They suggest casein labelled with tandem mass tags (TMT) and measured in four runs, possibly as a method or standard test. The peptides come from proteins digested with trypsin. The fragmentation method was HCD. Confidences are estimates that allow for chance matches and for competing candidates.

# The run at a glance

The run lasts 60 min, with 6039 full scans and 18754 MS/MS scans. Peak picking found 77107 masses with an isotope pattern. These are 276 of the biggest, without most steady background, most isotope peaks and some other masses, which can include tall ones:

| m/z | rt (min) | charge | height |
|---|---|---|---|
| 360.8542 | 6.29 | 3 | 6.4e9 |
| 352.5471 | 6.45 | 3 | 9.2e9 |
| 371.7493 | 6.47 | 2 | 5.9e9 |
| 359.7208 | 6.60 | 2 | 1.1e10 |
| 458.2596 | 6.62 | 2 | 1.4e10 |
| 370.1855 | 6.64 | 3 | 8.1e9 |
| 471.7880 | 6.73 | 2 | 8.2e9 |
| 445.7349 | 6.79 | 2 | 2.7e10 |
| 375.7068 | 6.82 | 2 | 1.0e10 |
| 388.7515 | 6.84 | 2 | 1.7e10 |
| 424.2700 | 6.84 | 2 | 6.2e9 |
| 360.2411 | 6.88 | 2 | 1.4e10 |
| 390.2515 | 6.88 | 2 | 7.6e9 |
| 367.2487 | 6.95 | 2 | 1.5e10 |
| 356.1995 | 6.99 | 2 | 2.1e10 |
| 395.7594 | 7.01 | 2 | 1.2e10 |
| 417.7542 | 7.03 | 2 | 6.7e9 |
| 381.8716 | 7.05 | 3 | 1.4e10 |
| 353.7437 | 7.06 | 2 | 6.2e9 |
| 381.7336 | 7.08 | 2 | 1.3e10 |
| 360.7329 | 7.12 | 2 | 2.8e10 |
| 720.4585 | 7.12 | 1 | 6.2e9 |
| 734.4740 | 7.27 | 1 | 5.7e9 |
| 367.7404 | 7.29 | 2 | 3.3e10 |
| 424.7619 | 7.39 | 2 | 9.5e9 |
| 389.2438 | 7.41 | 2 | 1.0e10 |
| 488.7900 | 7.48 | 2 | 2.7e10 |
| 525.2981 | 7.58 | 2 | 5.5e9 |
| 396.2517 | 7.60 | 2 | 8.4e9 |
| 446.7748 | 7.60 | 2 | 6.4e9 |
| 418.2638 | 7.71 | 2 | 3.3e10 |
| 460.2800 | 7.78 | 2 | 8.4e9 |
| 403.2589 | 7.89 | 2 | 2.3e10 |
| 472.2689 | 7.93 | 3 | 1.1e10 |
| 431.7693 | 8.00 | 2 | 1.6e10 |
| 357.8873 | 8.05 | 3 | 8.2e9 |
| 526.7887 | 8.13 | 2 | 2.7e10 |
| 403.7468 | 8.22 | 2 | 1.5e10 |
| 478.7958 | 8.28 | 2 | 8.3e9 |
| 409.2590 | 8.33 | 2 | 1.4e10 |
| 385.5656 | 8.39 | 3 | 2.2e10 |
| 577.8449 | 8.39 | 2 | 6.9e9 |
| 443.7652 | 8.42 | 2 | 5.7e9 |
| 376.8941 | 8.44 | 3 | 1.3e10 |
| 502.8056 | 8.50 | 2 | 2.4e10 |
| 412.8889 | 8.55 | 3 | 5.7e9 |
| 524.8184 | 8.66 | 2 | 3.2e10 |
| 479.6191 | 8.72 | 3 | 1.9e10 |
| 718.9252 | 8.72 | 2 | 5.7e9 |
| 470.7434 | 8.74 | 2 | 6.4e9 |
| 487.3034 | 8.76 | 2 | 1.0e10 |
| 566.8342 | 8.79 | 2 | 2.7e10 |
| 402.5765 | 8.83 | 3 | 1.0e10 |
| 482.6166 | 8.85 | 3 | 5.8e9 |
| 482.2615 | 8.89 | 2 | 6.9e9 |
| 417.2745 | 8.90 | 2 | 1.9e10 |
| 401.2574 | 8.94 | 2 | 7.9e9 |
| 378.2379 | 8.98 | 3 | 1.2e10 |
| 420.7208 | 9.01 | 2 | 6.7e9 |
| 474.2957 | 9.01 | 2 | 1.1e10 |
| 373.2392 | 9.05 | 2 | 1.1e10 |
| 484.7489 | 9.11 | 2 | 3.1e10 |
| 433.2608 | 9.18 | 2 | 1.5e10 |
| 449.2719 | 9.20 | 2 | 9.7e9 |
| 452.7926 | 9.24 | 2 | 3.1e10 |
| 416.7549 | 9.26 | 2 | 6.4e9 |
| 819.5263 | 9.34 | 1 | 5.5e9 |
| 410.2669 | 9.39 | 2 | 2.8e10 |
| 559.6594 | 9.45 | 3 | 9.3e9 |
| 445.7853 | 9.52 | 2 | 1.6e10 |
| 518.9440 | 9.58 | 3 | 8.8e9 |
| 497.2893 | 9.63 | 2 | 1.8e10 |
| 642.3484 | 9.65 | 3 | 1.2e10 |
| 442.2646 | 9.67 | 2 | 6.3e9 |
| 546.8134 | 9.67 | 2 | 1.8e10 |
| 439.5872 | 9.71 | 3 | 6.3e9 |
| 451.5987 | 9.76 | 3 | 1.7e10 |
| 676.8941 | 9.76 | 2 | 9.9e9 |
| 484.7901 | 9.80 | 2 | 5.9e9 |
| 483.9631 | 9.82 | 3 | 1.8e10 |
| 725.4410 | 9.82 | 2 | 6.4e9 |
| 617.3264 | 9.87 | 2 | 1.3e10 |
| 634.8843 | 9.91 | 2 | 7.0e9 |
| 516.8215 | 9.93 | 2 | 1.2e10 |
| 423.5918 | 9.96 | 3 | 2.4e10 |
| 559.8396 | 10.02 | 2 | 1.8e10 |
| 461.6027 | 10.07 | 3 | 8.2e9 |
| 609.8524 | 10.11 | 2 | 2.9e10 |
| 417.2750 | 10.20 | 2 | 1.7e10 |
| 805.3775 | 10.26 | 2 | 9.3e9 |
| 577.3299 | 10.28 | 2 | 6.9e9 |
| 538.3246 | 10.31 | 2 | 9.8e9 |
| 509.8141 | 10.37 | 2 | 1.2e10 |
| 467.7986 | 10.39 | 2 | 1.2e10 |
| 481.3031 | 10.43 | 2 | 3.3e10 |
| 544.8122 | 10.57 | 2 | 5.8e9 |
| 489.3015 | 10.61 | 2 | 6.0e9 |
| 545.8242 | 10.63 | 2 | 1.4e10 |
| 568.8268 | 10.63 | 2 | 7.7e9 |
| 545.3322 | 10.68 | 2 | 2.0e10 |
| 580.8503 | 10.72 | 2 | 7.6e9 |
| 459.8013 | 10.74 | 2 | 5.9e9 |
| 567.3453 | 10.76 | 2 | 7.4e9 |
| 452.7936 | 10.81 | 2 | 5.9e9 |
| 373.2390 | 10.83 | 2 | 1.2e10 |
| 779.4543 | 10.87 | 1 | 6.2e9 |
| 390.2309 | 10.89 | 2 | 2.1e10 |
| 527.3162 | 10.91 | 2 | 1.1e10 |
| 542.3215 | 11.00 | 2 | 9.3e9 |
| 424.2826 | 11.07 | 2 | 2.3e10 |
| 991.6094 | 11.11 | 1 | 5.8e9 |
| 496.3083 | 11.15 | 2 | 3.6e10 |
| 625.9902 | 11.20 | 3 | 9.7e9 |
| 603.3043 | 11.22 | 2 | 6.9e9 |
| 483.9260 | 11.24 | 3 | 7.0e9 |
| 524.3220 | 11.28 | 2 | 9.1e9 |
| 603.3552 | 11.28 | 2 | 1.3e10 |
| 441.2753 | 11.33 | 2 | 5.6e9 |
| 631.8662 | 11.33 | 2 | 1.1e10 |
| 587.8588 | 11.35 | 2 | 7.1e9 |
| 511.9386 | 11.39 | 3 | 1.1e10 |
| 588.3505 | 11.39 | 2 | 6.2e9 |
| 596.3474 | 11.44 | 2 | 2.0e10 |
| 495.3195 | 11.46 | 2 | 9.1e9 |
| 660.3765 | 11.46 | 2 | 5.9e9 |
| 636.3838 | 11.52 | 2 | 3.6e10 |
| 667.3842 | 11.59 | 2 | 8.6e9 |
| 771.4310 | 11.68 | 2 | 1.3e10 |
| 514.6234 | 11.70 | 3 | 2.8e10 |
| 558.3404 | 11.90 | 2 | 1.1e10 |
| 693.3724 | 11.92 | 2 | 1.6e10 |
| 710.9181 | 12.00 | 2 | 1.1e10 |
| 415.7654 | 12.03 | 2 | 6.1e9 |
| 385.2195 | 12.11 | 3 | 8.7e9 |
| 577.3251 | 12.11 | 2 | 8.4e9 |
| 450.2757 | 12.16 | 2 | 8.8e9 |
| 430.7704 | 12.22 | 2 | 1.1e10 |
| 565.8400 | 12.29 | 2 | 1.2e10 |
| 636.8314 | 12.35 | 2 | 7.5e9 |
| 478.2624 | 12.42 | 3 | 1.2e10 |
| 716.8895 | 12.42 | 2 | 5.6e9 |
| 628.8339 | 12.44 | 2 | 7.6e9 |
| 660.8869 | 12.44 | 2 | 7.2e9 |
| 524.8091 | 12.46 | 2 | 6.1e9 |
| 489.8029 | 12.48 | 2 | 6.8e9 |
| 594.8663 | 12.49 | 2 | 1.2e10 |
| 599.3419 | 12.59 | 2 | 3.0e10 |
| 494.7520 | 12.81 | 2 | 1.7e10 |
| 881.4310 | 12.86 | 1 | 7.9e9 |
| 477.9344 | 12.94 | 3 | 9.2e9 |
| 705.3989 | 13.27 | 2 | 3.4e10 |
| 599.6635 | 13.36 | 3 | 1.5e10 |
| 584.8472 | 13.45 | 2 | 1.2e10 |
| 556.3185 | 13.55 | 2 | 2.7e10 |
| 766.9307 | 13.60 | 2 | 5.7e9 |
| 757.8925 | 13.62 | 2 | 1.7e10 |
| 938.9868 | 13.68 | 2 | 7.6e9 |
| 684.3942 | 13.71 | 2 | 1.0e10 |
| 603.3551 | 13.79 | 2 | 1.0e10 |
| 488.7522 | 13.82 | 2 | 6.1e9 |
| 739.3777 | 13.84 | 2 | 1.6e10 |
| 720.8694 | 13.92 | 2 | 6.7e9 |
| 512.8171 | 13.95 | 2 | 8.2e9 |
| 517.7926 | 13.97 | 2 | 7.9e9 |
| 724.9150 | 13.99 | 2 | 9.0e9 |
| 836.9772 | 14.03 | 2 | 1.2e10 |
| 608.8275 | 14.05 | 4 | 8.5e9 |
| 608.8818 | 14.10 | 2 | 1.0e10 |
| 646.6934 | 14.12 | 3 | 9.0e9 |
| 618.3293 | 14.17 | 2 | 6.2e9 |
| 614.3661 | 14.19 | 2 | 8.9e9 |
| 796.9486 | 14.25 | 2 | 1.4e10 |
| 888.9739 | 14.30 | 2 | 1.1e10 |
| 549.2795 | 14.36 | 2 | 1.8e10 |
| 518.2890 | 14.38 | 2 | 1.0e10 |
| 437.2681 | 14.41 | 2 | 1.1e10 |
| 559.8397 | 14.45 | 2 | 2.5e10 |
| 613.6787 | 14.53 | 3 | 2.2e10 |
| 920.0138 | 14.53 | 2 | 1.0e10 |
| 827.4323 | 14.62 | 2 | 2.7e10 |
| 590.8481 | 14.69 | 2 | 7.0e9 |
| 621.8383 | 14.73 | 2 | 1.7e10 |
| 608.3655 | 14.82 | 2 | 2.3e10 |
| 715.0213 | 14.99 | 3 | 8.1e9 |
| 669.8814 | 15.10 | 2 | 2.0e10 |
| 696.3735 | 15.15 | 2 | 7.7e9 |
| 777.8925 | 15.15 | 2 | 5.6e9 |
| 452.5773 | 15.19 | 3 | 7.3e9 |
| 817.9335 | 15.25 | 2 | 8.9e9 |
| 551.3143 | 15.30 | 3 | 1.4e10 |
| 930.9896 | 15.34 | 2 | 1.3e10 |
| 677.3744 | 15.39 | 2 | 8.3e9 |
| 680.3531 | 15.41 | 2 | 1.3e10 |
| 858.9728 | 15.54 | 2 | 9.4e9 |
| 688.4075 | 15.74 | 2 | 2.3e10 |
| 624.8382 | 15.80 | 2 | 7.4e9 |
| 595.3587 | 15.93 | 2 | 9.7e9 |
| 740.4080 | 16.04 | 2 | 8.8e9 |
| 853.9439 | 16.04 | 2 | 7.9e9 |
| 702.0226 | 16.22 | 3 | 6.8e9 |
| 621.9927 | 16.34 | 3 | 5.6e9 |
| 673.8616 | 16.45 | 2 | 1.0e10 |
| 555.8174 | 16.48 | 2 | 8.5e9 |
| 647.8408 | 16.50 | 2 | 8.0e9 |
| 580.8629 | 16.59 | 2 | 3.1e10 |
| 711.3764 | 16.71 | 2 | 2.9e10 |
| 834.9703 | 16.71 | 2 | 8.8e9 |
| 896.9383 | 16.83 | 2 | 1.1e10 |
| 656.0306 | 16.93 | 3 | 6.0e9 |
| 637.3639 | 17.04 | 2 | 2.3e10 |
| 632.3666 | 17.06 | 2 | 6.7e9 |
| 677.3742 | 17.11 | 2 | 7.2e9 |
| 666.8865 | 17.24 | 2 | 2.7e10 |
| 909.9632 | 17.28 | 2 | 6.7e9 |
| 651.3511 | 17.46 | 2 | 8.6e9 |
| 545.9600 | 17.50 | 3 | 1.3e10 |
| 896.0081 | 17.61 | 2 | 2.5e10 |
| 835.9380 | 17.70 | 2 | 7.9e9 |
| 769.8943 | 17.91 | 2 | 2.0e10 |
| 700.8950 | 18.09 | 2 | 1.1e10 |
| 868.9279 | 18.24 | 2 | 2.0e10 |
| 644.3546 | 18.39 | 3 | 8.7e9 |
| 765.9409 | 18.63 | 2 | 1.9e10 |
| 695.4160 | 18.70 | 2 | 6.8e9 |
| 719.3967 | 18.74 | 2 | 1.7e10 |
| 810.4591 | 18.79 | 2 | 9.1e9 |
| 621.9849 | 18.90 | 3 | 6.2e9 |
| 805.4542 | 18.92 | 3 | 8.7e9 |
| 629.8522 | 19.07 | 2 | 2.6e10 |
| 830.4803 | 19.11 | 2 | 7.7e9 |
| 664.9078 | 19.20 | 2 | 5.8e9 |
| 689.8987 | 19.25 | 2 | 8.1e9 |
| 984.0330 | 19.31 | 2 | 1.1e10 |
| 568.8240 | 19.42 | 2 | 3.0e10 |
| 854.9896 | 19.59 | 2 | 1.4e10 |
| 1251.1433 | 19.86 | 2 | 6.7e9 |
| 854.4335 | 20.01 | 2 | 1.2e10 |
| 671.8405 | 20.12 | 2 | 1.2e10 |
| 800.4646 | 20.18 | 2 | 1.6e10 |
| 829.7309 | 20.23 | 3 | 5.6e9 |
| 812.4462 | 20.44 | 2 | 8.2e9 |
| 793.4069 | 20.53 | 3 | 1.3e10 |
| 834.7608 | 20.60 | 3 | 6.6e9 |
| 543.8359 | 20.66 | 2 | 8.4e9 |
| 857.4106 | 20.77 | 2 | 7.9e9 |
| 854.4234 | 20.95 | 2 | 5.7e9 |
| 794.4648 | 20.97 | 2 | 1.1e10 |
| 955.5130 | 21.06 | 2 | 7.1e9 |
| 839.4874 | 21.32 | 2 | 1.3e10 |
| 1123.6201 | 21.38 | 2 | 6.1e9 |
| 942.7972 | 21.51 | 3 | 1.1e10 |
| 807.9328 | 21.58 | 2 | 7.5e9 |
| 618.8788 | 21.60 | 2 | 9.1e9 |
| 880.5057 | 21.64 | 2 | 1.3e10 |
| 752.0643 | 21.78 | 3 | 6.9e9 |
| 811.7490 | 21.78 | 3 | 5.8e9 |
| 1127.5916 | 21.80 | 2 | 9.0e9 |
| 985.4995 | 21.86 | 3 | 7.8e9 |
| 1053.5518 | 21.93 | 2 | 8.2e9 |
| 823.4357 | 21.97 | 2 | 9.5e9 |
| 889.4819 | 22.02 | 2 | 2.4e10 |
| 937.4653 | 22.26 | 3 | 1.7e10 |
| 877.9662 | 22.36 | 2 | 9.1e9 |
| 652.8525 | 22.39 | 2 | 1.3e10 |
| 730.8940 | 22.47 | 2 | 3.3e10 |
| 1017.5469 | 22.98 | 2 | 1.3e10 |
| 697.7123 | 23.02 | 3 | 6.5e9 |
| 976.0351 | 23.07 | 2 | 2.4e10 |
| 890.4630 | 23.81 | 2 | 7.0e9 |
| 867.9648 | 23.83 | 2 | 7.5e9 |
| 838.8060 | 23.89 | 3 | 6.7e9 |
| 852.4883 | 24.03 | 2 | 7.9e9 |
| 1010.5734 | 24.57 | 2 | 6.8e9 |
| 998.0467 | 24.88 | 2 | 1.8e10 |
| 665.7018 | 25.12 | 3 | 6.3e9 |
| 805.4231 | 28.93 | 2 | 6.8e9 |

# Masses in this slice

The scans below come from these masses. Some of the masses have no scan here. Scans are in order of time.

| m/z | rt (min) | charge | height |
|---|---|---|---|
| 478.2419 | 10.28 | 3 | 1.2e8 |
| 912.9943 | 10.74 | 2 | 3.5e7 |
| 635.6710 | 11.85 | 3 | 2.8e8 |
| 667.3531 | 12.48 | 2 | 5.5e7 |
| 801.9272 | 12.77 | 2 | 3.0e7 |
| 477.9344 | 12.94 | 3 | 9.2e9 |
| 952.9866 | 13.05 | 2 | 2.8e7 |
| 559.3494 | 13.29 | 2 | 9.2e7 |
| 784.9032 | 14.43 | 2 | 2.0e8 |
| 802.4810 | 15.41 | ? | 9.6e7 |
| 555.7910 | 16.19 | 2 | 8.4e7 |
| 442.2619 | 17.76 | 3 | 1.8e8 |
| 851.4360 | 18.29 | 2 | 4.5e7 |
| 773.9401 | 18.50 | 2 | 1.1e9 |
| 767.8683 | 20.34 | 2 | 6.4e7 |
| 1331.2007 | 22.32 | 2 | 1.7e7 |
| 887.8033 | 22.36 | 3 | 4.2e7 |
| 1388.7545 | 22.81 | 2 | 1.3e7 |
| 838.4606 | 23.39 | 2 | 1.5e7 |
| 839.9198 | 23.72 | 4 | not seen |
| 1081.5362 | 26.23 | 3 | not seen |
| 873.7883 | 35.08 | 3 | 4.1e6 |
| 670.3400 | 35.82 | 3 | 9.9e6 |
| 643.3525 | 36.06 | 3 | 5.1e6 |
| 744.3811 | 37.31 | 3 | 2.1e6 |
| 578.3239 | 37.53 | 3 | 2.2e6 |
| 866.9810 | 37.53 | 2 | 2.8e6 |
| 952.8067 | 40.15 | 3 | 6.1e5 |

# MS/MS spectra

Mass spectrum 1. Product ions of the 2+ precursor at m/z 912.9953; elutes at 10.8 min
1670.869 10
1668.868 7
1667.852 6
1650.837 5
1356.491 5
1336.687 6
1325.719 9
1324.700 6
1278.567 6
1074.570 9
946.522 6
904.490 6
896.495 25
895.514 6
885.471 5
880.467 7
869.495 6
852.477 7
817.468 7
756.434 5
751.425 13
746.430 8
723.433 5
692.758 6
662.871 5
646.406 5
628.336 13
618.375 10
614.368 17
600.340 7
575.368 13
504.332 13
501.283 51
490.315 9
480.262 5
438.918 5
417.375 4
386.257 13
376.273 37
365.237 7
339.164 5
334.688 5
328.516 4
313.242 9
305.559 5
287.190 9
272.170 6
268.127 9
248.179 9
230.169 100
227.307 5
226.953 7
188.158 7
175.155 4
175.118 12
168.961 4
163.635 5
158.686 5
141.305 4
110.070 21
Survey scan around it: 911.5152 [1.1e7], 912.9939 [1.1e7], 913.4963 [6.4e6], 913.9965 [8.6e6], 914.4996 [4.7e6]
Best match: [+229.1629]-GVDLHEQAQQNK[+229.1629] (99%)
Identified fragments: y1 at 376.273, y2 at 490.315, y3 at 618.375, y4 at 746.430, y5 at 817.468, y7 at 1074.570, y9 at 1324.700, b1 at 287.190, b2 at 386.257, b3 at 501.283, b4 at 614.368, b5 at 751.425, b6 at 880.467, a5 at 723.433, a6 at 852.477, parent-NH3²⁺ at 904.490, Imm-H at 110.070, tag ion at 230.169

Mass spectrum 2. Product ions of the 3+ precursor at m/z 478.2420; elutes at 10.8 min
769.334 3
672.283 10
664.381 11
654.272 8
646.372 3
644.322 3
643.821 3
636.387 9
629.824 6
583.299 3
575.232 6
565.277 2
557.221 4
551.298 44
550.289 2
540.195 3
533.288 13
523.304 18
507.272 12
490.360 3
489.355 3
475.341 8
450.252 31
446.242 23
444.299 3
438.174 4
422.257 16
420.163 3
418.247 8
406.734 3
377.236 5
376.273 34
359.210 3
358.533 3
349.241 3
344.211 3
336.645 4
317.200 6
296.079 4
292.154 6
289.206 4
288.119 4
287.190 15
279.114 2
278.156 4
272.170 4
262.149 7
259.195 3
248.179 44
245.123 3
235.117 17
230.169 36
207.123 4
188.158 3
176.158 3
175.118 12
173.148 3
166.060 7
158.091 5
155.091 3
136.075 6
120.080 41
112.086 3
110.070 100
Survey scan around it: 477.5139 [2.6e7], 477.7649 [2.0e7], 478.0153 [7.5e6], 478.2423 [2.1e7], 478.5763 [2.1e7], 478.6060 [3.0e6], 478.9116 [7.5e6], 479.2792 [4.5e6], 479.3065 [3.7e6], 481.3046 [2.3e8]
Best match: [+229.1629]-GYTLPPH[+15.9949]C[+57.0215]SR (75%)
Identified fragments: y1 at 175.118, y2 at 262.149, y4 at 575.232, y4²⁺ at 288.119, y5 at 672.283, y5²⁺ at 336.645, y6 at 769.334, b1 at 287.190, b2 at 450.252, b3 at 551.298, b4 at 664.381, y1-NH3 at 158.091, y2-NH3 at 245.123, y4-H2O at 557.221, y4-H2O²⁺ at 279.114, y5-H2O at 654.272, b3-H2O at 533.288, b4-H2O at 646.372, a1 at 259.195, a2 at 422.257, a3 at 523.304, a4 at 636.387, Imm-H at 110.070, Imm-R-NH3 at 112.086, Imm-Y at 136.075, tag ion at 230.169

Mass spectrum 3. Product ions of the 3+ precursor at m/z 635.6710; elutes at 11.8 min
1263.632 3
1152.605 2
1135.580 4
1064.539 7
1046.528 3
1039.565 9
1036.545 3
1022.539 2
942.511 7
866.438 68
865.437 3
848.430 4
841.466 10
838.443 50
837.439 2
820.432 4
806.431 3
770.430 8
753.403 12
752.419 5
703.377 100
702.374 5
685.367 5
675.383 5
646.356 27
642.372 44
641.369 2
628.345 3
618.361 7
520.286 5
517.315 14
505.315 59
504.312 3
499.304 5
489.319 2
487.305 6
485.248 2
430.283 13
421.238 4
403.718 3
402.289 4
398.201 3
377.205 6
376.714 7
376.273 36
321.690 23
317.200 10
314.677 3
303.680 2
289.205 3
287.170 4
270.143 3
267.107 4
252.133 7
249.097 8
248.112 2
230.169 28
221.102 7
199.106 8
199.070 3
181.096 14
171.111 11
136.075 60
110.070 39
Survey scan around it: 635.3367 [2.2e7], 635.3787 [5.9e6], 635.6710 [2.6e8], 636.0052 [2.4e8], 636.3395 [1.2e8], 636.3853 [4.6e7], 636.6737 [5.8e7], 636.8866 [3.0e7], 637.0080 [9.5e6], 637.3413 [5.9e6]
Best match: [+229.1629]-SLSEGYPTAQHEK[+229.1629] (99%)
Identified fragments: y1 at 376.273, y2 at 505.315, y3 at 642.372, y3²⁺ at 321.690, y4 at 770.430, y5 at 841.466, y5²⁺ at 421.238, y6 at 942.511, y7 at 1039.565, y7²⁺ at 520.286, b1 at 317.200, b2 at 430.283, b3 at 517.315, b4 at 646.356, b5 at 703.377, b6 at 866.438, b8 at 1064.539, b9 at 1135.580, b10 at 1263.632, y2-H2O at 487.305, y4-H2O at 752.419, y4-NH3 at 753.403, y4-H2O²⁺ at 376.714, y4-NH3²⁺ at 377.205, y7-NH3 at 1022.539, b3-H2O at 499.304, b4-H2O at 628.345, b5-H2O at 685.367, b6-H2O at 848.430, b8-H2O at 1046.528, a1 at 289.205, a2 at 402.289, a3 at 489.319, a4 at 618.361, a5 at 675.383, a6 at 838.443, a8 at 1036.545, int(PT-CO) at 171.111, int(PT-H2O) at 181.096, int(PT) at 199.106, int(HE-H2O) at 249.097, int(PTA-H2O) at 252.133, int(HE) at 267.107, int(PTA) at 270.143, int(PTAQ) at 398.201, Imm-H at 110.070, Imm-Y at 136.075, tag ion at 230.169

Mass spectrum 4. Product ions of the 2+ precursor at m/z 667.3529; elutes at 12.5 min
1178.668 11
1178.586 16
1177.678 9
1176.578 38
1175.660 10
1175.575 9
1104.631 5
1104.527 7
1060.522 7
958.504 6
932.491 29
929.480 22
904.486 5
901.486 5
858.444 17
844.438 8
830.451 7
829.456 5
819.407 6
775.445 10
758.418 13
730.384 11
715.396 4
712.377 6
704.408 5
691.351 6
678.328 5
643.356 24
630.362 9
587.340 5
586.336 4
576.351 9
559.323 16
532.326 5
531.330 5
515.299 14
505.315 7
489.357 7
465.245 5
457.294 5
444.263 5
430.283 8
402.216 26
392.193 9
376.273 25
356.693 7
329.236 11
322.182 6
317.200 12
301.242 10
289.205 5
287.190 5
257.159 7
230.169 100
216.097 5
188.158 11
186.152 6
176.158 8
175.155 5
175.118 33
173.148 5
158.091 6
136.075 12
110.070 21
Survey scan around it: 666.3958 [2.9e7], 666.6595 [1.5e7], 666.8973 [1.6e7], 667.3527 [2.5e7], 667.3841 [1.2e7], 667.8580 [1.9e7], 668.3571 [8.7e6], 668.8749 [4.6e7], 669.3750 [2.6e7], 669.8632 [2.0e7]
Best match: [+229.1629]-GDLQSQAMVR (99%)
Identified fragments: y1 at 175.118, y6 at 691.351, y7 at 819.407, y8 at 932.491, b1 at 287.190, b2 at 402.216, b3 at 515.299, b4 at 643.356, b5 at 730.384, b6 at 858.444, b7 at 929.480, b8 at 1060.522, y1-NH3 at 158.091, y2-NH3 at 257.159, b5-H2O at 712.377, a6 at 830.451, a7 at 901.486, tag ion at 230.169
Apparently also in the isolation window: [+229.1629]-SLEAQAEK[+229.1629] (2+, m/z 667.39): y1 at 376.273, b2 at 430.283, y2 at 505.315, b3 at 559.323, y3 at 576.351, b4 at 630.362, y4 at 704.408, b5 at 758.418, y5 at 775.445, b6 at 829.456, y6 at 904.486

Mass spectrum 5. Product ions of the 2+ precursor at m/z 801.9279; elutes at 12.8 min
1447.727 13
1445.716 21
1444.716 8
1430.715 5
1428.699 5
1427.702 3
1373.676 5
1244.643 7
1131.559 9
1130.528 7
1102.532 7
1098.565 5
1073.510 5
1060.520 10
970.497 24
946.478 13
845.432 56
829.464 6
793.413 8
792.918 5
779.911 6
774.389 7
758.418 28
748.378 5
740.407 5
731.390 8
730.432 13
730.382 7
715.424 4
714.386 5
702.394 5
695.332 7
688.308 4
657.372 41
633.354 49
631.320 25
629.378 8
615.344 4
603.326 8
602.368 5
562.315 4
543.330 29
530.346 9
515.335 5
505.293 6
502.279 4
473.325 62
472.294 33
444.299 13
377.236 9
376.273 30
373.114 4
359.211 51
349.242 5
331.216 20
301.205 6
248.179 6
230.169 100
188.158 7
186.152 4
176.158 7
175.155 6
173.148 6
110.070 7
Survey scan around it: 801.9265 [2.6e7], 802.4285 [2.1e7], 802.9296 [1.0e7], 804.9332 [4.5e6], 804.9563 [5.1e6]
Best match: [+229.1629]-ELANTPDC[+57.0215]PK[+229.1629] (99%)
Identified fragments: y1 at 376.273, y2 at 473.325, y3 at 633.354, y4 at 748.378, y5 at 845.432, y6 at 946.478, y7 at 1060.520, y8 at 1131.559, y9 at 1244.643, b1 at 359.211, b2 at 472.294, b3 at 543.330, b4 at 657.372, b5 at 758.418, b7 at 970.497, b8 at 1130.528, y3-H2O at 615.344, b5-H2O at 740.407, a1 at 331.216, a2 at 444.299, a3 at 515.335, a4 at 629.378, a8 at 1102.532, parent-H2O²⁺ at 792.918, parent-NH3²⁺ at 793.413, int(PDC[+57.0215]) at 373.114, tag ion at 230.169

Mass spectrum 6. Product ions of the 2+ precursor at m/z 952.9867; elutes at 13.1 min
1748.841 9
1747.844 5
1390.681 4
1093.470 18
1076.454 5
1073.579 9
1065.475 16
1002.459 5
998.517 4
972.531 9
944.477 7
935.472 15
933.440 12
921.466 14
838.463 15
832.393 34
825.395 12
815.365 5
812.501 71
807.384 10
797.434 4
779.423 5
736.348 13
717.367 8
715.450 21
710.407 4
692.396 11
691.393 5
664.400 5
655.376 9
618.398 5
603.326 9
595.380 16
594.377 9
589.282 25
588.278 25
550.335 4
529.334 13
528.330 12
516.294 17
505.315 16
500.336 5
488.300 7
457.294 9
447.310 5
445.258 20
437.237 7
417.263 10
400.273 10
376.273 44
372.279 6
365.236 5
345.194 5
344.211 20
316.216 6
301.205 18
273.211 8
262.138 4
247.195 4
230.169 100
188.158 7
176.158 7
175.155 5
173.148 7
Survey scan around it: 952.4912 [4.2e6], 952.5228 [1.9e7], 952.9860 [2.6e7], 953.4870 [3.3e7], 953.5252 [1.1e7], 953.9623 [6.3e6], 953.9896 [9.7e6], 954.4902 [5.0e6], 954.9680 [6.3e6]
Best match: [+229.1629]-NTASNDTC[+57.0215]PPLEK[+229.1629] (99%)
Identified fragments: y1 at 376.273, y2 at 505.315, y3 at 618.398, y4 at 715.450, y5 at 812.501, y6 at 972.531, y7 at 1073.579, b1 at 344.211, b2 at 445.258, b3 at 516.294, b4 at 603.326, b5 at 717.367, b6 at 832.393, b7 at 933.440, b8 at 1093.470, b6-NH3 at 815.365, a1 at 316.216, a2 at 417.263, a3 at 488.300, a8 at 1065.475, parent-NH3²⁺ at 944.477, int(PPLE) at 437.237, tag ion at 230.169

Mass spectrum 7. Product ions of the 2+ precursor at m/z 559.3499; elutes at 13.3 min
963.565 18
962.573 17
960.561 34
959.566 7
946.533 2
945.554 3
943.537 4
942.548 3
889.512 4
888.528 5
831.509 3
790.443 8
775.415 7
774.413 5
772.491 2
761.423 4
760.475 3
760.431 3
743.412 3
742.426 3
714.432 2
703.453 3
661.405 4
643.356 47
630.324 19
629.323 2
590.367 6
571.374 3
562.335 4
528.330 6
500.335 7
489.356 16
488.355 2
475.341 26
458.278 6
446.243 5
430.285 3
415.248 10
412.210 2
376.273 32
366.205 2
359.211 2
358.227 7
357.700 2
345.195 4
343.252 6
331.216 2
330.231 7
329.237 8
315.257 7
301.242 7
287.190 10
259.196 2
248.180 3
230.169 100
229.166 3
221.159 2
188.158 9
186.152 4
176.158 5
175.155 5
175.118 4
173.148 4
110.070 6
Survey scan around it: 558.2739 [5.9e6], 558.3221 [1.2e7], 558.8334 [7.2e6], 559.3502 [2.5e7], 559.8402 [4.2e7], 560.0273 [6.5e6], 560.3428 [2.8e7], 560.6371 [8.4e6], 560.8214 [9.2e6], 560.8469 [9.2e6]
Best match: [+229.1629]-GAGLDVK[+229.1629] (99%)
Identified fragments: y1 at 376.273, y2 at 475.341, y3 at 590.367, y4 at 703.453, y5 at 760.475, y6 at 831.509, b1 at 287.190, b2 at 358.227, b3 at 415.248, b4 at 528.330, b5 at 643.356, b6 at 742.426, a1 at 259.196, a2 at 330.231, a4 at 500.335, a6 at 714.432, tag ion at 230.169

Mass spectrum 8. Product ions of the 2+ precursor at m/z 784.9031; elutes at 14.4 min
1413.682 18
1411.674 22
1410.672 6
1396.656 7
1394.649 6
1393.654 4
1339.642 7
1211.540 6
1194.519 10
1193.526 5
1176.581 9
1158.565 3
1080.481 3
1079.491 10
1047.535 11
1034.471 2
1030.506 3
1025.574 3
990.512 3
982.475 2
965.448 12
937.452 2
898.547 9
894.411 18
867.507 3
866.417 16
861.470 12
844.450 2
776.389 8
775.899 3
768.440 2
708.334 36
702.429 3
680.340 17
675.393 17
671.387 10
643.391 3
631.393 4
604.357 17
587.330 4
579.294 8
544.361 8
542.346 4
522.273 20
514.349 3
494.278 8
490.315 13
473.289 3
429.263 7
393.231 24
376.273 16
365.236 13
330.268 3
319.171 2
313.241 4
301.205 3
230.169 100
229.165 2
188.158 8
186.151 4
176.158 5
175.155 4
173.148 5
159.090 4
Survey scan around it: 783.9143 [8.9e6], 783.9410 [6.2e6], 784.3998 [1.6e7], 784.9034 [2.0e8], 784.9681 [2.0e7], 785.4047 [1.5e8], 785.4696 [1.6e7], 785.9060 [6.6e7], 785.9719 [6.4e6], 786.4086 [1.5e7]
Best match: [+229.1629]-YEGEWANNK[+229.1629] (99%)
Identified fragments: y1 at 376.273, y2 at 490.315, y3 at 604.357, y4 at 675.393, y5 at 861.470, y6 at 990.512, y7 at 1047.535, y8 at 1176.581, b1 at 393.231, b2 at 522.273, b3 at 579.294, b4 at 708.334, b5 at 894.411, b6 at 965.448, b7 at 1079.491, b8 at 1193.526, y2-NH3 at 473.289, y3-NH3 at 587.330, y5-NH3 at 844.450, y7-NH3 at 1030.506, y8-H2O at 1158.565, a1 at 365.236, a2 at 494.278, a4 at 680.340, a5 at 866.417, a6 at 937.452, parent-H2O²⁺ at 775.899, parent-NH3²⁺ at 776.389, Imm-W at 159.090, tag ion at 230.169

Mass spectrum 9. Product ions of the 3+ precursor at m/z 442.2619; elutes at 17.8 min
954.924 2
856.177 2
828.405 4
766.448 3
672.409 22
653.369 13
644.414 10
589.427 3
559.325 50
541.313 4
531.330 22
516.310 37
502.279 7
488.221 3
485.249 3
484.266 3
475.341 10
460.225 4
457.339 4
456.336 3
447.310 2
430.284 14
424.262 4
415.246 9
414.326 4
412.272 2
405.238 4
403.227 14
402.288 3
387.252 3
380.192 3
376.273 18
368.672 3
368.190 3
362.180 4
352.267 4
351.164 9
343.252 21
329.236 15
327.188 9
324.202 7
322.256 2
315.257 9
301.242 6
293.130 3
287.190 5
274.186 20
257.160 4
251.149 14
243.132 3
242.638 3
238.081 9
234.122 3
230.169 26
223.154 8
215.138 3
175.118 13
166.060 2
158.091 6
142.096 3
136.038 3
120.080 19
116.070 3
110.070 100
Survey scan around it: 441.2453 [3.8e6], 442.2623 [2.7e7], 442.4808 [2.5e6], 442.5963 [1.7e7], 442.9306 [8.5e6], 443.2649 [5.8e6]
Best match: [+229.1629]-LSELHLEVR (99%)
Identified fragments: y1 at 175.118, y2 at 274.186, y3 at 403.227, y4 at 516.310, y5 at 653.369, y5²⁺ at 327.188, y6 at 766.448, b1 at 343.252, b2 at 430.284, b3 at 559.325, b4 at 672.409, b5²⁺ at 405.238, y1-NH3 at 158.091, y2-NH3 at 257.160, b2-H2O at 412.272, b3-H2O at 541.313, a1 at 315.257, a2 at 402.288, a3 at 531.330, a4 at 644.414, int(EL-CO) at 215.138, int(LH-CO) at 223.154, int(EL) at 243.132, int(LH) at 251.149, int(ELH-H2O) at 362.180, int(ELH) at 380.192, Imm-H at 110.070, tag ion at 230.169

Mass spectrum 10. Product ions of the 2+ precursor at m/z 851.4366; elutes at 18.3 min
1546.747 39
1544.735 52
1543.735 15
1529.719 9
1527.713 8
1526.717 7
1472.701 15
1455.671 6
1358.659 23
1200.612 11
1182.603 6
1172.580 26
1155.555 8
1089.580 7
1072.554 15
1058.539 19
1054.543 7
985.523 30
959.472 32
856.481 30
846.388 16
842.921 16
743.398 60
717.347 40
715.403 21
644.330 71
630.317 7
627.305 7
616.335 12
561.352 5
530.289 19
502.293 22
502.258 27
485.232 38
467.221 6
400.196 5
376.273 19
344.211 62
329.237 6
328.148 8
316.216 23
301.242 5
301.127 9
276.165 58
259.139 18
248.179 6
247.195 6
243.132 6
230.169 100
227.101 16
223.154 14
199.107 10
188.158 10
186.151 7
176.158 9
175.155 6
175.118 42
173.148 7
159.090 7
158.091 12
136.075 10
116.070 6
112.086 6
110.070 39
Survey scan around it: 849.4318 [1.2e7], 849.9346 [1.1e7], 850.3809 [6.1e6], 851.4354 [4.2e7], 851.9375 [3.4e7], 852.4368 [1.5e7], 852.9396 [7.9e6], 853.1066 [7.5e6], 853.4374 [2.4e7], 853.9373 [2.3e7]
Best match: [+229.1629]-NWNVLESQPETR (99%)
Identified fragments: y1 at 175.118, y2 at 276.165, y4 at 502.258, y5 at 630.317, y6 at 717.347, y7 at 846.388, y8 at 959.472, y9 at 1058.539, y10 at 1172.580, y11 at 1358.659, b1 at 344.211, b2 at 530.289, b3 at 644.330, b4 at 743.398, b5 at 856.481, b6 at 985.523, b7 at 1072.554, b8 at 1200.612, y1-NH3 at 158.091, y2-NH3 at 259.139, y4-NH3 at 485.232, y10-NH3 at 1155.555, b3-NH3 at 627.305, b7-H2O at 1054.543, b8-H2O at 1182.603, a1 at 316.216, a2 at 502.293, a3 at 616.335, a4 at 715.403, parent-NH3²⁺ at 842.921, int(PE-CO) at 199.107, int(PE) at 227.101, int(LE) at 243.132, int(WN) at 301.127, int(PET) at 328.148, int(WNV) at 400.196, Imm-R-NH3 at 112.086, Imm-W at 159.090, tag ion at 230.169

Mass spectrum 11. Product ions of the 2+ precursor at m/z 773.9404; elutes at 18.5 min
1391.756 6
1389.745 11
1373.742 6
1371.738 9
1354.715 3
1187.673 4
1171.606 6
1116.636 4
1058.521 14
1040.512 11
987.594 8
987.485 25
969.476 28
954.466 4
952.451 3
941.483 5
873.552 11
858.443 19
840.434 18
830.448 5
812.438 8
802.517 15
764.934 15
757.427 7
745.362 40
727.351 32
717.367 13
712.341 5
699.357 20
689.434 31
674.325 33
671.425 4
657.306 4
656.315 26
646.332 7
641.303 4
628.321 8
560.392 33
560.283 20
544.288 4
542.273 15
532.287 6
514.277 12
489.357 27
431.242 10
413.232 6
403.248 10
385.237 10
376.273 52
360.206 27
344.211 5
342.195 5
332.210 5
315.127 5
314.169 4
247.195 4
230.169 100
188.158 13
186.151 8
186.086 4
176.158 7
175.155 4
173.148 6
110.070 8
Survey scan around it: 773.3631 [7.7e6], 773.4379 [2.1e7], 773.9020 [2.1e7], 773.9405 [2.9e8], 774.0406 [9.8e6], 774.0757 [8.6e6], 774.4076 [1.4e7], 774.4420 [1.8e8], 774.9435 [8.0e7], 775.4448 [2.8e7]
Best match: [+229.1629]-QSNADLEALK[+229.1629] (50%) / [+229.1629]-QSNALDEALK[+229.1629] (15%)
These differ by one swap of neighbours.
Identified fragments, taking the likeliest candidate: y1 at 376.273, y2 at 489.357, y3 at 560.392, y4 at 689.434, y5 at 802.517, b5 at 745.362, b6 at 858.443, b7 at 987.485, b8 at 1058.521, b9 at 1171.606, y4-H2O at 671.425, b3-NH3 at 542.273, b5-H2O at 727.351, b6-H2O at 840.434, b7-H2O at 969.476, b8-H2O at 1040.512, a5 at 717.367, a6 at 830.448, parent-H2O²⁺ at 764.934, int(NA) at 186.086, int(LEA) at 314.169, tag ion at 230.169

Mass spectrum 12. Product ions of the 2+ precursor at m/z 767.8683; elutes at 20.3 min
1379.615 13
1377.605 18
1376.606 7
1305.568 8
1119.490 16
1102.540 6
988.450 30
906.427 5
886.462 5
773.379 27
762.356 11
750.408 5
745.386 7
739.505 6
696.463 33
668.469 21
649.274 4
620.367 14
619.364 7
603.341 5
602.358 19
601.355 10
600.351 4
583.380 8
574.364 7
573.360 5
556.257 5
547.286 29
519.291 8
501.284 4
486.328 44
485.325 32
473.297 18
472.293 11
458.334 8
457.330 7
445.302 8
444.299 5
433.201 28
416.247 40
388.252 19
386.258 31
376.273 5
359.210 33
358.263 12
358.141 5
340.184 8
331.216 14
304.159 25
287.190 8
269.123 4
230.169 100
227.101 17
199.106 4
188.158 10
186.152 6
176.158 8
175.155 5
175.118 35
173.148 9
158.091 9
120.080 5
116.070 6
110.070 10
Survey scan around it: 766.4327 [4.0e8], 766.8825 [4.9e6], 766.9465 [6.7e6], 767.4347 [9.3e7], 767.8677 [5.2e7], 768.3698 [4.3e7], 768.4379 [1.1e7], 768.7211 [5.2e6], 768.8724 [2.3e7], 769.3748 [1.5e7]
Best match: [+229.1629]-WMPEITDEER (99%)
Identified fragments: y1 at 175.118, y2 at 304.159, y3 at 433.201, y5 at 649.274, y6 at 762.356, y8 at 988.450, y9 at 1119.490, b1 at 416.247, b2 at 547.286, b4 at 773.379, b5 at 886.462, b7 at 1102.540, y1-NH3 at 158.091, a1 at 388.252, a2 at 519.291, a4 at 745.386, int(PEI) at 340.184, int(MPE) at 358.141, int(PEITD) at 556.257, tag ion at 230.169

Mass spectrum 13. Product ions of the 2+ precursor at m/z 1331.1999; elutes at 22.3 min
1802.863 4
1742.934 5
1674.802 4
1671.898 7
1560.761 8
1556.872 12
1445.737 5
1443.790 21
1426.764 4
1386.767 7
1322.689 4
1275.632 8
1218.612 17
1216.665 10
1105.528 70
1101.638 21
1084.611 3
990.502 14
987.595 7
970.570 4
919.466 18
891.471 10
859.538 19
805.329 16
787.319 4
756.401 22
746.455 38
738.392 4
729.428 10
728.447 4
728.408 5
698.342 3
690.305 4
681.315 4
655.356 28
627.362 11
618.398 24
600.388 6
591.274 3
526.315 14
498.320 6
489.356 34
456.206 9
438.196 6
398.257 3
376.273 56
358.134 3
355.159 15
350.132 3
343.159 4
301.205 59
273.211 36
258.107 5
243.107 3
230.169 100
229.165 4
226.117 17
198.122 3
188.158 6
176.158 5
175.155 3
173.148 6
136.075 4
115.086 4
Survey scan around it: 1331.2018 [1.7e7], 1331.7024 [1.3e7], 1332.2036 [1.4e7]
Best match: [+229.1629]-APQETYADIGGLDNQIQEIK[+229.1629] (99%)
Identified fragments: y1 at 376.273, y2 at 489.356, y3 at 618.398, y4 at 746.455, y5 at 859.538, y6 at 987.595, y7 at 1101.638, y8 at 1216.665, y10 at 1386.767, y11 at 1443.790, y12 at 1556.872, y13 at 1671.898, y14 at 1742.934, b1 at 301.205, b2 at 398.257, b3 at 526.315, b4 at 655.356, b5 at 756.401, b6 at 919.466, b7 at 990.502, b8 at 1105.528, b9 at 1218.612, b10 at 1275.632, b12 at 1445.737, b13 at 1560.761, b14 at 1674.802, b15 at 1802.863, y3-H2O at 600.388, y4-H2O at 728.447, y4-NH3 at 729.428, y6-NH3 at 970.570, y7-NH3 at 1084.611, y11-NH3 at 1426.764, b5-H2O at 738.392, a1 at 273.211, a3 at 498.320, a4 at 627.362, a5 at 728.408, a6 at 891.471, parent-NH3²⁺ at 1322.689, int(PQ-CO) at 198.122, int(PQ) at 226.117, int(NQ) at 243.107, int(QE) at 258.107, int(LDN) at 343.159, int(YAD) at 350.132, int(PQE) at 355.159, int(DNQ) at 358.134, int(PQET) at 456.206, int(PQETYA) at 690.305, Imm-Y at 136.075, tag ion at 230.169

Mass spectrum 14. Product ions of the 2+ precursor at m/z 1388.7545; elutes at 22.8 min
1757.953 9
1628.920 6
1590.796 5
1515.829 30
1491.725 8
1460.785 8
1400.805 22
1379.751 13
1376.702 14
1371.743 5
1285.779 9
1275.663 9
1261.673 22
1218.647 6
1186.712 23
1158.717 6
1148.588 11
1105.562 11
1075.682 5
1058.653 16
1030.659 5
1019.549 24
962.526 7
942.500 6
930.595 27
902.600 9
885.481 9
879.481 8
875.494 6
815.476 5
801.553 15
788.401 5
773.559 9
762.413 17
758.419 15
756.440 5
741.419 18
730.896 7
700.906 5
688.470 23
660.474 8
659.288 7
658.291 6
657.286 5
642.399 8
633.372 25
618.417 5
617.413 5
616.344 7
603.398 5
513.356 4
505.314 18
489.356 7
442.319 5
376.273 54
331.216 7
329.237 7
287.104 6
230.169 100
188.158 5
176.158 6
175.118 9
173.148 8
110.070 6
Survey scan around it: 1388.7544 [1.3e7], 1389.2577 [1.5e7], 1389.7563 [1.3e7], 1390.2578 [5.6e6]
Best match: [+229.1629]-TK[+229.1629]LEQQVDDLEGSLEQEK[+229.1629] (99%)
Identified fragments: y1 at 376.273, y2 at 505.314, y3 at 633.372, y4 at 762.413, y5 at 875.494, y6 at 962.526, y7 at 1019.549, y8 at 1148.588, y9 at 1261.673, y10 at 1376.702, y11 at 1491.725, y12 at 1590.796, b1 at 331.216, b2 at 688.470, b3 at 801.553, b4 at 930.595, b5 at 1058.653, b6 at 1186.712, b7 at 1285.779, b8 at 1400.805, b9 at 1515.829, b9²⁺ at 758.419, b10 at 1628.920, b11 at 1757.953, b11²⁺ at 879.481, y3-NH3 at 616.344, b13-H2O²⁺ at 942.500, a2 at 660.474, a3 at 773.559, a4 at 902.600, a5 at 1030.659, a6 at 1158.717, parent-H2O²⁺ at 1379.751, tag ion at 230.169

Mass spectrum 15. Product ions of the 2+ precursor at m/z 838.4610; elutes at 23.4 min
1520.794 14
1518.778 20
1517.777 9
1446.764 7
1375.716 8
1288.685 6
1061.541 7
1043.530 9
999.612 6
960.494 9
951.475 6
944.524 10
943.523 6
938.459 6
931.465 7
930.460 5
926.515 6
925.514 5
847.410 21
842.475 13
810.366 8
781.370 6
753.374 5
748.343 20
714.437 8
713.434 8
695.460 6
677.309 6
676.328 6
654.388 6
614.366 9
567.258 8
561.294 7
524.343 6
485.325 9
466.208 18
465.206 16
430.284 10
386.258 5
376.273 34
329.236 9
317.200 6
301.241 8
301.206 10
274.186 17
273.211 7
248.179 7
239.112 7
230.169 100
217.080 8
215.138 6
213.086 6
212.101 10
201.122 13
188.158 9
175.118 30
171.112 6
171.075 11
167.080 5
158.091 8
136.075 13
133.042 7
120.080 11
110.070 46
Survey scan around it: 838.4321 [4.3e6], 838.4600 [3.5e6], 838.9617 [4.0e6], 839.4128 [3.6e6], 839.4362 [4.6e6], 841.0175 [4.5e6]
Best match: [+229.1629]-ASC[+57.0215]EAVLTVLEVR (99%)
Identified fragments: y1 at 175.118, y2 at 274.186, y9 at 999.612, y11 at 1288.685, y12 at 1375.716, b1 at 301.206, b4 at 677.309, b5 at 748.343, b6 at 847.410, b7 at 960.494, b8 at 1061.541, y1-NH3 at 158.091, b8-H2O at 1043.530, a1 at 273.211, Imm-C(cam) at 133.042, tag ion at 230.169

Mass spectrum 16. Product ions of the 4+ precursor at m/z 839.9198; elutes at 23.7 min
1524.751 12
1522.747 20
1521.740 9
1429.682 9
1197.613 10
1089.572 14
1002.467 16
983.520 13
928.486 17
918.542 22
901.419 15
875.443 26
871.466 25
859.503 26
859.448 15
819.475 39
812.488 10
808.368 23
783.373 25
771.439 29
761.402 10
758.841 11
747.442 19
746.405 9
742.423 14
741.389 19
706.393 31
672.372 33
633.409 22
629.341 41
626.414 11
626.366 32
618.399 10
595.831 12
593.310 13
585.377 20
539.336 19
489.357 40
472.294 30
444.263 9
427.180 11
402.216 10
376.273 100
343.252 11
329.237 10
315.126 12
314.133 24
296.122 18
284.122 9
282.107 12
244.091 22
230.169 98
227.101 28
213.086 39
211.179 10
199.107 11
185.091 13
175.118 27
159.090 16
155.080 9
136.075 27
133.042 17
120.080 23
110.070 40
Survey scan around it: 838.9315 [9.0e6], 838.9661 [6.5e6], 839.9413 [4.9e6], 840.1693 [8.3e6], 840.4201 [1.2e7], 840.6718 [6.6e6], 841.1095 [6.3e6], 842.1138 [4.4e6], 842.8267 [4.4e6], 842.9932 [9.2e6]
Best match: [+229.1629]-GDINIEGPSMNIEGPELNVEC[+57.0215]PEGSLK[+229.1629] (90%)
Identified fragments: y1 at 376.273, y2 at 489.357, y4 at 633.409, y6 at 859.503, b2 at 402.216, b4 at 629.341, b5 at 742.423, b6 at 871.466, b7 at 928.486, int(EGP) at 284.122, Imm-C(cam) at 133.042, tag ion at 230.169

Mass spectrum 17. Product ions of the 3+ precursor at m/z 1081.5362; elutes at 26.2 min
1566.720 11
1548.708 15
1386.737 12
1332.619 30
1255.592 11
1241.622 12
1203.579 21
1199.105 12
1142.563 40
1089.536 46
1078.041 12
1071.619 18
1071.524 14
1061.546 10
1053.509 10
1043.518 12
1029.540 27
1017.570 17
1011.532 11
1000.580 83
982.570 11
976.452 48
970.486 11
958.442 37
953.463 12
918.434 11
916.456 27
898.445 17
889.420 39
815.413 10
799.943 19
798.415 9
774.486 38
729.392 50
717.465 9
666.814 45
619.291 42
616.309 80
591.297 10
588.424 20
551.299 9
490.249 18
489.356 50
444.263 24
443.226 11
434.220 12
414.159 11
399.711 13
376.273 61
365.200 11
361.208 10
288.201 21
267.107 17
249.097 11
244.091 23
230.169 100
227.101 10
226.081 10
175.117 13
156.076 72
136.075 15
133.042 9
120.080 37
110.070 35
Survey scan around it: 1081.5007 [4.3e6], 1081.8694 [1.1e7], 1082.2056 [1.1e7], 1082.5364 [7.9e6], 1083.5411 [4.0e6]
Best match: [+229.1629]-MEEPVTIPDK[+229.1629]PNSEEEIVSFVEEH (99%)
Identified fragments: y1 at 156.076, y3 at 414.159, b1 at 361.208, b2 at 490.249, b3 at 619.291, b5 at 815.413, b6 at 916.456, b7 at 1029.540, b9 at 1241.622, b10²⁺ at 799.943, b15²⁺ at 1078.041, b16²⁺ at 1142.563, b17²⁺ at 1199.105, y2-H2O at 267.107, b6-H2O at 898.445, b7-H2O at 1011.532, a3 at 591.297, Imm-H at 110.070, Imm-F at 120.080, tag ion at 230.169

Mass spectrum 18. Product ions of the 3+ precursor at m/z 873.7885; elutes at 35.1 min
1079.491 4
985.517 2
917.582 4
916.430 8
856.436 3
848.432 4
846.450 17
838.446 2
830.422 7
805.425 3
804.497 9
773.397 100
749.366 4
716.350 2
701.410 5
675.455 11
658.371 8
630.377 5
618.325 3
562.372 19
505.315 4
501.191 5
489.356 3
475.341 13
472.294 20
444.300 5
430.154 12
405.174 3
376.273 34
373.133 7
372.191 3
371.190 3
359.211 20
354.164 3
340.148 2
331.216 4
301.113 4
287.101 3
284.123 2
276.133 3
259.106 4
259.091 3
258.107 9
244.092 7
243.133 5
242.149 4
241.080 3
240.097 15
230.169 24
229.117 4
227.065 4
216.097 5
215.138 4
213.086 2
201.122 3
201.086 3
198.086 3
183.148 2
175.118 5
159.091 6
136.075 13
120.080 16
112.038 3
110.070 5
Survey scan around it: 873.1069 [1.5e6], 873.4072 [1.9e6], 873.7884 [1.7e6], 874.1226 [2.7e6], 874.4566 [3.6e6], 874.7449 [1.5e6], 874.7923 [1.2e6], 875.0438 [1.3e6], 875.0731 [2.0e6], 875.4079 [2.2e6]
Best match: [+42.0106]-SQDGASQFQEVILQELELSVK[+229.1629] (99%)
Identified fragments: y1 at 376.273, y2 at 475.341, y3 at 562.372, y4 at 675.455, y5 at 804.497, y6 at 917.582, b2 at 258.107, b3 at 373.133, b4 at 430.154, b5 at 501.191, b2-H2O at 240.097, b2-NH3 at 241.080, int(GAS-H2O) at 198.086, int(GAS) at 216.097, int(DGA) at 244.092, int(QDG) at 301.113, int(LQE) at 371.190, int(FQE) at 405.174, Imm-F at 120.080, tag ion at 230.169

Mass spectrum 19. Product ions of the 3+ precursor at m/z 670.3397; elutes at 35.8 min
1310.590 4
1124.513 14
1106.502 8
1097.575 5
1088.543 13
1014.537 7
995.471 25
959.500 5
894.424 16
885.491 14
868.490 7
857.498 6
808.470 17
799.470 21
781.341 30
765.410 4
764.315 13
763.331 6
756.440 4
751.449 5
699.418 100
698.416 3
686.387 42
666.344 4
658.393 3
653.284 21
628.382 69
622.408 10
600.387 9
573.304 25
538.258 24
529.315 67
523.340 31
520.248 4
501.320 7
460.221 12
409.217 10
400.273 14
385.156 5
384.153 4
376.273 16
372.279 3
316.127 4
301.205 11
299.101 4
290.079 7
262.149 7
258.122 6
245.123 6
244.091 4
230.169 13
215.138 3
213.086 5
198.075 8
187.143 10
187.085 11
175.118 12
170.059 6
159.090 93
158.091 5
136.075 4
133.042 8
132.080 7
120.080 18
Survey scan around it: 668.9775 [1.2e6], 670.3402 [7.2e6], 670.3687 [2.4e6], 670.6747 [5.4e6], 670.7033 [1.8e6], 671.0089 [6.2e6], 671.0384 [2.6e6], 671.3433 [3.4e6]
Best match: [+229.1629]-AVEVAWETLQDEFSR (99%)
Identified fragments: y1 at 175.118, y2 at 262.149, y3 at 409.217, y4 at 538.258, y5 at 653.284, y6 at 781.341, y7 at 894.424, y8 at 995.471, y9 at 1124.513, y10 at 1310.590, b1 at 301.205, b2 at 400.273, b3 at 529.315, b4 at 628.382, b5 at 699.418, b6 at 885.491, b7 at 1014.537, y1-NH3 at 158.091, y2-NH3 at 245.123, y4-H2O at 520.248, y6-H2O at 763.331, y6-NH3 at 764.315, y9-H2O at 1106.502, b8-H2O at 1097.575, a2 at 372.279, a3 at 501.320, a4 at 600.387, a6 at 857.498, int(TL-CO) at 187.143, int(TL) at 215.138, int(QD) at 244.091, int(AW) at 258.122, int(WE) at 316.127, Imm-F at 120.080, Imm-W at 159.090, tag ion at 230.169
Apparently also in the isolation window: [+229.1629]-DDIIIC[+57.0215]EIGEVFK[+229.1629] (3+, m/z 670.37): y1 at 376.273, b2 at 460.221, y2 at 523.340, b3 at 573.304, y3 at 622.408, b4 at 686.387, y4 at 751.449, b5 at 799.470, y5 at 808.470, b6 at 959.500, b7 at 1088.543

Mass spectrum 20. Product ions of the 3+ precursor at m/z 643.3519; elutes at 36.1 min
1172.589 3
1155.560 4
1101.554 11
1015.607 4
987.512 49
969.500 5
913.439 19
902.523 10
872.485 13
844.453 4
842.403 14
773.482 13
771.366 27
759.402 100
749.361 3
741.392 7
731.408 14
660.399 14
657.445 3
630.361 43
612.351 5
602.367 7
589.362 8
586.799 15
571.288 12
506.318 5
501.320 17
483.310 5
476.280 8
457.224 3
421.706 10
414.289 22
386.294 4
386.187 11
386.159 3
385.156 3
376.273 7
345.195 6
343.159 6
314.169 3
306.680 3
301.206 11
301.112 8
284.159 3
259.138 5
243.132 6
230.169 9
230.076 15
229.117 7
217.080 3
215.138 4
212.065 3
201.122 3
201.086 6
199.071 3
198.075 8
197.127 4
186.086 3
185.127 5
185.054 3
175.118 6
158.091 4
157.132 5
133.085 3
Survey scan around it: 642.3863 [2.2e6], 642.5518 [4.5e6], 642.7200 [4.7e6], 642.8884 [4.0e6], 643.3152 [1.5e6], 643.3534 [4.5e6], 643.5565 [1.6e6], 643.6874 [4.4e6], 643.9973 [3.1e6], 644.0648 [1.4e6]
Best match: [+229.1629]-DPEAEAALELALSITR (99%)
Identified fragments: y1 at 175.118, y4 at 476.280, y5 at 589.362, y6 at 660.399, y7 at 773.482, y8 at 902.523, y9 at 1015.607, b1 at 345.195, b3 at 571.288, b5 at 771.366, b6 at 842.403, b7 at 913.439, b9 at 1155.560, y1-NH3 at 158.091, y2-NH3 at 259.138, int(ALE) at 314.169, int(AEAA) at 343.159, tag ion at 230.169

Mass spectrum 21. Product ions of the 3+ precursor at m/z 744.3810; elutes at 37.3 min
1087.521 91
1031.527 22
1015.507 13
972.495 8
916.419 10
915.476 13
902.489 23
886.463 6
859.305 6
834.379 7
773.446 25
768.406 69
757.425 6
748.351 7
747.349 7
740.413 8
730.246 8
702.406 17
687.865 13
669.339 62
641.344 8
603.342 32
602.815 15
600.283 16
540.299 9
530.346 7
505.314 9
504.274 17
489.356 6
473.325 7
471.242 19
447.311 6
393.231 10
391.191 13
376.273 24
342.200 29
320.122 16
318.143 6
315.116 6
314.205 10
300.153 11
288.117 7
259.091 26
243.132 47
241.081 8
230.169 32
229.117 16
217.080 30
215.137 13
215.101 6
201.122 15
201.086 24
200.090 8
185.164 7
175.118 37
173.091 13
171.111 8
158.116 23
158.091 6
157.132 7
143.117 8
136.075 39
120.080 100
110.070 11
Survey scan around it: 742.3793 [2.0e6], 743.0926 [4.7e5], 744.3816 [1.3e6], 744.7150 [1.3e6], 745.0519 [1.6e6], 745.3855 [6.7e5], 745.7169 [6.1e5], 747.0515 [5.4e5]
Best match: [+229.1629]-YFEVFGDIEEAVVITDR (99%)
Identified fragments: y1 at 175.118, y3 at 391.191, y4 at 504.274, y5 at 603.342, y6 at 702.406, y7 at 773.446, y8 at 902.489, y9 at 1031.527, b1 at 393.231, b2 at 540.299, b3 at 669.339, b4 at 768.406, b5 at 915.476, b6 at 972.495, b7 at 1087.521, y1-NH3 at 158.091, a3 at 641.344, a4 at 740.413, int(AV-CO) at 143.117, int(AV) at 171.111, int(EA-CO) at 173.091, int(EA) at 201.086, int(EV-CO) at 201.122, int(IT) at 215.137, int(TD) at 217.080, int(EV) at 229.117, int(EE-H2O) at 241.081, int(IE) at 243.132, int(EE) at 259.091, int(EAV) at 300.153, int(VIT) at 314.205, int(FGD) at 320.122, Imm-F at 120.080, Imm-Y at 136.075, tag ion at 230.169

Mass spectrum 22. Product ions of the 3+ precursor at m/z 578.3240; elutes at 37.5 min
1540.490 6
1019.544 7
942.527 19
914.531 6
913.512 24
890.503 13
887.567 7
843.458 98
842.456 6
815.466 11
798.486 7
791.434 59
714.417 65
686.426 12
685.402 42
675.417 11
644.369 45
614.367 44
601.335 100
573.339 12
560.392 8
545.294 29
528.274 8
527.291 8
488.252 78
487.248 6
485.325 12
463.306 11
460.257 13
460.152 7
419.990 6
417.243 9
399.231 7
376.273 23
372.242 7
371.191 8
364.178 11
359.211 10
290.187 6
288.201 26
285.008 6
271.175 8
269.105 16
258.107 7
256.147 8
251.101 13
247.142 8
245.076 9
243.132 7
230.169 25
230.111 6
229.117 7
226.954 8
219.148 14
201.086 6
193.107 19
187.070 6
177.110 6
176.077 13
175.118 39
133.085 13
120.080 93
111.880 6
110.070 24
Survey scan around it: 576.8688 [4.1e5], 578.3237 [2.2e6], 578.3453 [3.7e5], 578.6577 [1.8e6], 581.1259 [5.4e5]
Best match: [+229.1629]-EEIIEVFVQELR (99%)
Identified fragments: y1 at 175.118, y2 at 288.201, y3 at 417.243, y5 at 644.369, y6 at 791.434, y7 at 890.503, y8 at 1019.544, b1 at 359.211, b2 at 488.252, b3 at 601.335, b4 at 714.417, b5 at 843.458, b6 at 942.527, y2-NH3 at 271.175, y3-H2O at 399.231, y4-H2O at 527.291, y4-NH3 at 528.274, a2 at 460.257, a3 at 573.339, a4 at 686.426, a5 at 815.466, a6 at 914.531, int(VF-CO) at 219.148, int(EV) at 229.117, int(QE-CO) at 230.111, int(EI) at 243.132, int(VF) at 247.142, int(QE) at 258.107, int(QEL) at 371.191, Imm-F at 120.080, tag ion at 230.169

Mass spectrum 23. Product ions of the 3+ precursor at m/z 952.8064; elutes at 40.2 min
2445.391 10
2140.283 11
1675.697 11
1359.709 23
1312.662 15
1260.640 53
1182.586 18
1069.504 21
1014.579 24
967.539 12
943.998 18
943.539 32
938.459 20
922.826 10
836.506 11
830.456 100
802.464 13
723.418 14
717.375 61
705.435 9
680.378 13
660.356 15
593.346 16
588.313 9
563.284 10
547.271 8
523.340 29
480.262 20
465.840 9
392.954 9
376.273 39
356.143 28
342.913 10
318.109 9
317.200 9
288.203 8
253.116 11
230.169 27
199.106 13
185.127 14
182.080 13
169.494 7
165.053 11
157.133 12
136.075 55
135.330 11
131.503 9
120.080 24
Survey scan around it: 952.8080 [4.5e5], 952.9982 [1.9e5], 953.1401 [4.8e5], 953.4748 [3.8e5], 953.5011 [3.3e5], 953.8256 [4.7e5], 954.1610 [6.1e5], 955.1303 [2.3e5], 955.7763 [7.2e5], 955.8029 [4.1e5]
Best match: [+229.1629]-MGELGLLAMDVPEELSGAGLDYLAY (90%)
Identified fragments: y1 at 182.080, y2 at 253.116, b3 at 547.271, b4 at 660.356, b5 at 717.375, b6 at 830.456, b7 at 943.539, b8 at 1014.579, b10 at 1260.640, b11 at 1359.709, a6 at 802.464, int(LA-CO) at 157.133, int(LA) at 185.127, int(AMD) at 318.109, int(PEE) at 356.143, Imm-Y at 136.075, tag ion at 230.169

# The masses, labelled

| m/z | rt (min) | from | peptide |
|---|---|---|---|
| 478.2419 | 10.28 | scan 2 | [+229.1629]-GYTLPPH[+15.9949]C[+57.0215]SR (uncertain) |
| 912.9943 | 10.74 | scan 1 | [+229.1629]-GVDLHEQAQQNK[+229.1629] |
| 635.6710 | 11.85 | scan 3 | [+229.1629]-SLSEGYPTAQHEK[+229.1629] |
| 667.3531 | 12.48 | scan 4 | [+229.1629]-GDLQSQAMVR |
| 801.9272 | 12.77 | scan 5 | [+229.1629]-ELANTPDC[+57.0215]PK[+229.1629] |
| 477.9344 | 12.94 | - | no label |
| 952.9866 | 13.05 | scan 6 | [+229.1629]-NTASNDTC[+57.0215]PPLEK[+229.1629] |
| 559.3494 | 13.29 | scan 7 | [+229.1629]-GAGLDVK[+229.1629] |
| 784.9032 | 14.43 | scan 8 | [+229.1629]-YEGEWANNK[+229.1629] |
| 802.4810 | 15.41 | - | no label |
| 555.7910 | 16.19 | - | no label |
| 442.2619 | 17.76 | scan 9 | [+229.1629]-LSELHLEVR |
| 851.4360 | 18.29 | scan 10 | [+229.1629]-NWNVLESQPETR |
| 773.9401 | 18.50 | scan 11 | [+229.1629]-QSNADLEALK[+229.1629] (only a guess) |
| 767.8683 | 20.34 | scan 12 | [+229.1629]-WMPEITDEER |
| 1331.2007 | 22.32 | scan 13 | [+229.1629]-APQETYADIGGLDNQIQEIK[+229.1629] |
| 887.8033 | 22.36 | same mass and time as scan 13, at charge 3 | [+229.1629]-APQETYADIGGLDNQIQEIK[+229.1629] |
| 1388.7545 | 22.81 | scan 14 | [+229.1629]-TK[+229.1629]LEQQVDDLEGSLEQEK[+229.1629] |
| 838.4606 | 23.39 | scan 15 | [+229.1629]-ASC[+57.0215]EAVLTVLEVR |
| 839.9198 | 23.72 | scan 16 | [+229.1629]-GDINIEGPSMNIEGPELNVEC[+57.0215]PEGSLK[+229.1629] |
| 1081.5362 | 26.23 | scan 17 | [+229.1629]-MEEPVTIPDK[+229.1629]PNSEEEIVSFVEEH |
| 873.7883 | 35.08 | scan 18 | [+42.0106]-SQDGASQFQEVILQELELSVK[+229.1629] |
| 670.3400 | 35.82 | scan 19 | [+229.1629]-AVEVAWETLQDEFSR |
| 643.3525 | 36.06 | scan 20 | [+229.1629]-DPEAEAALELALSITR |
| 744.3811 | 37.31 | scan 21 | [+229.1629]-YFEVFGDIEEAVVITDR |
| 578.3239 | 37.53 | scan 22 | [+229.1629]-EEIIEVFVQELR |
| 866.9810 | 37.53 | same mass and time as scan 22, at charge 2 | [+229.1629]-EEIIEVFVQELR |
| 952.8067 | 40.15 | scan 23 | [+229.1629]-MGELGLLAMDVPEELSGAGLDYLAY |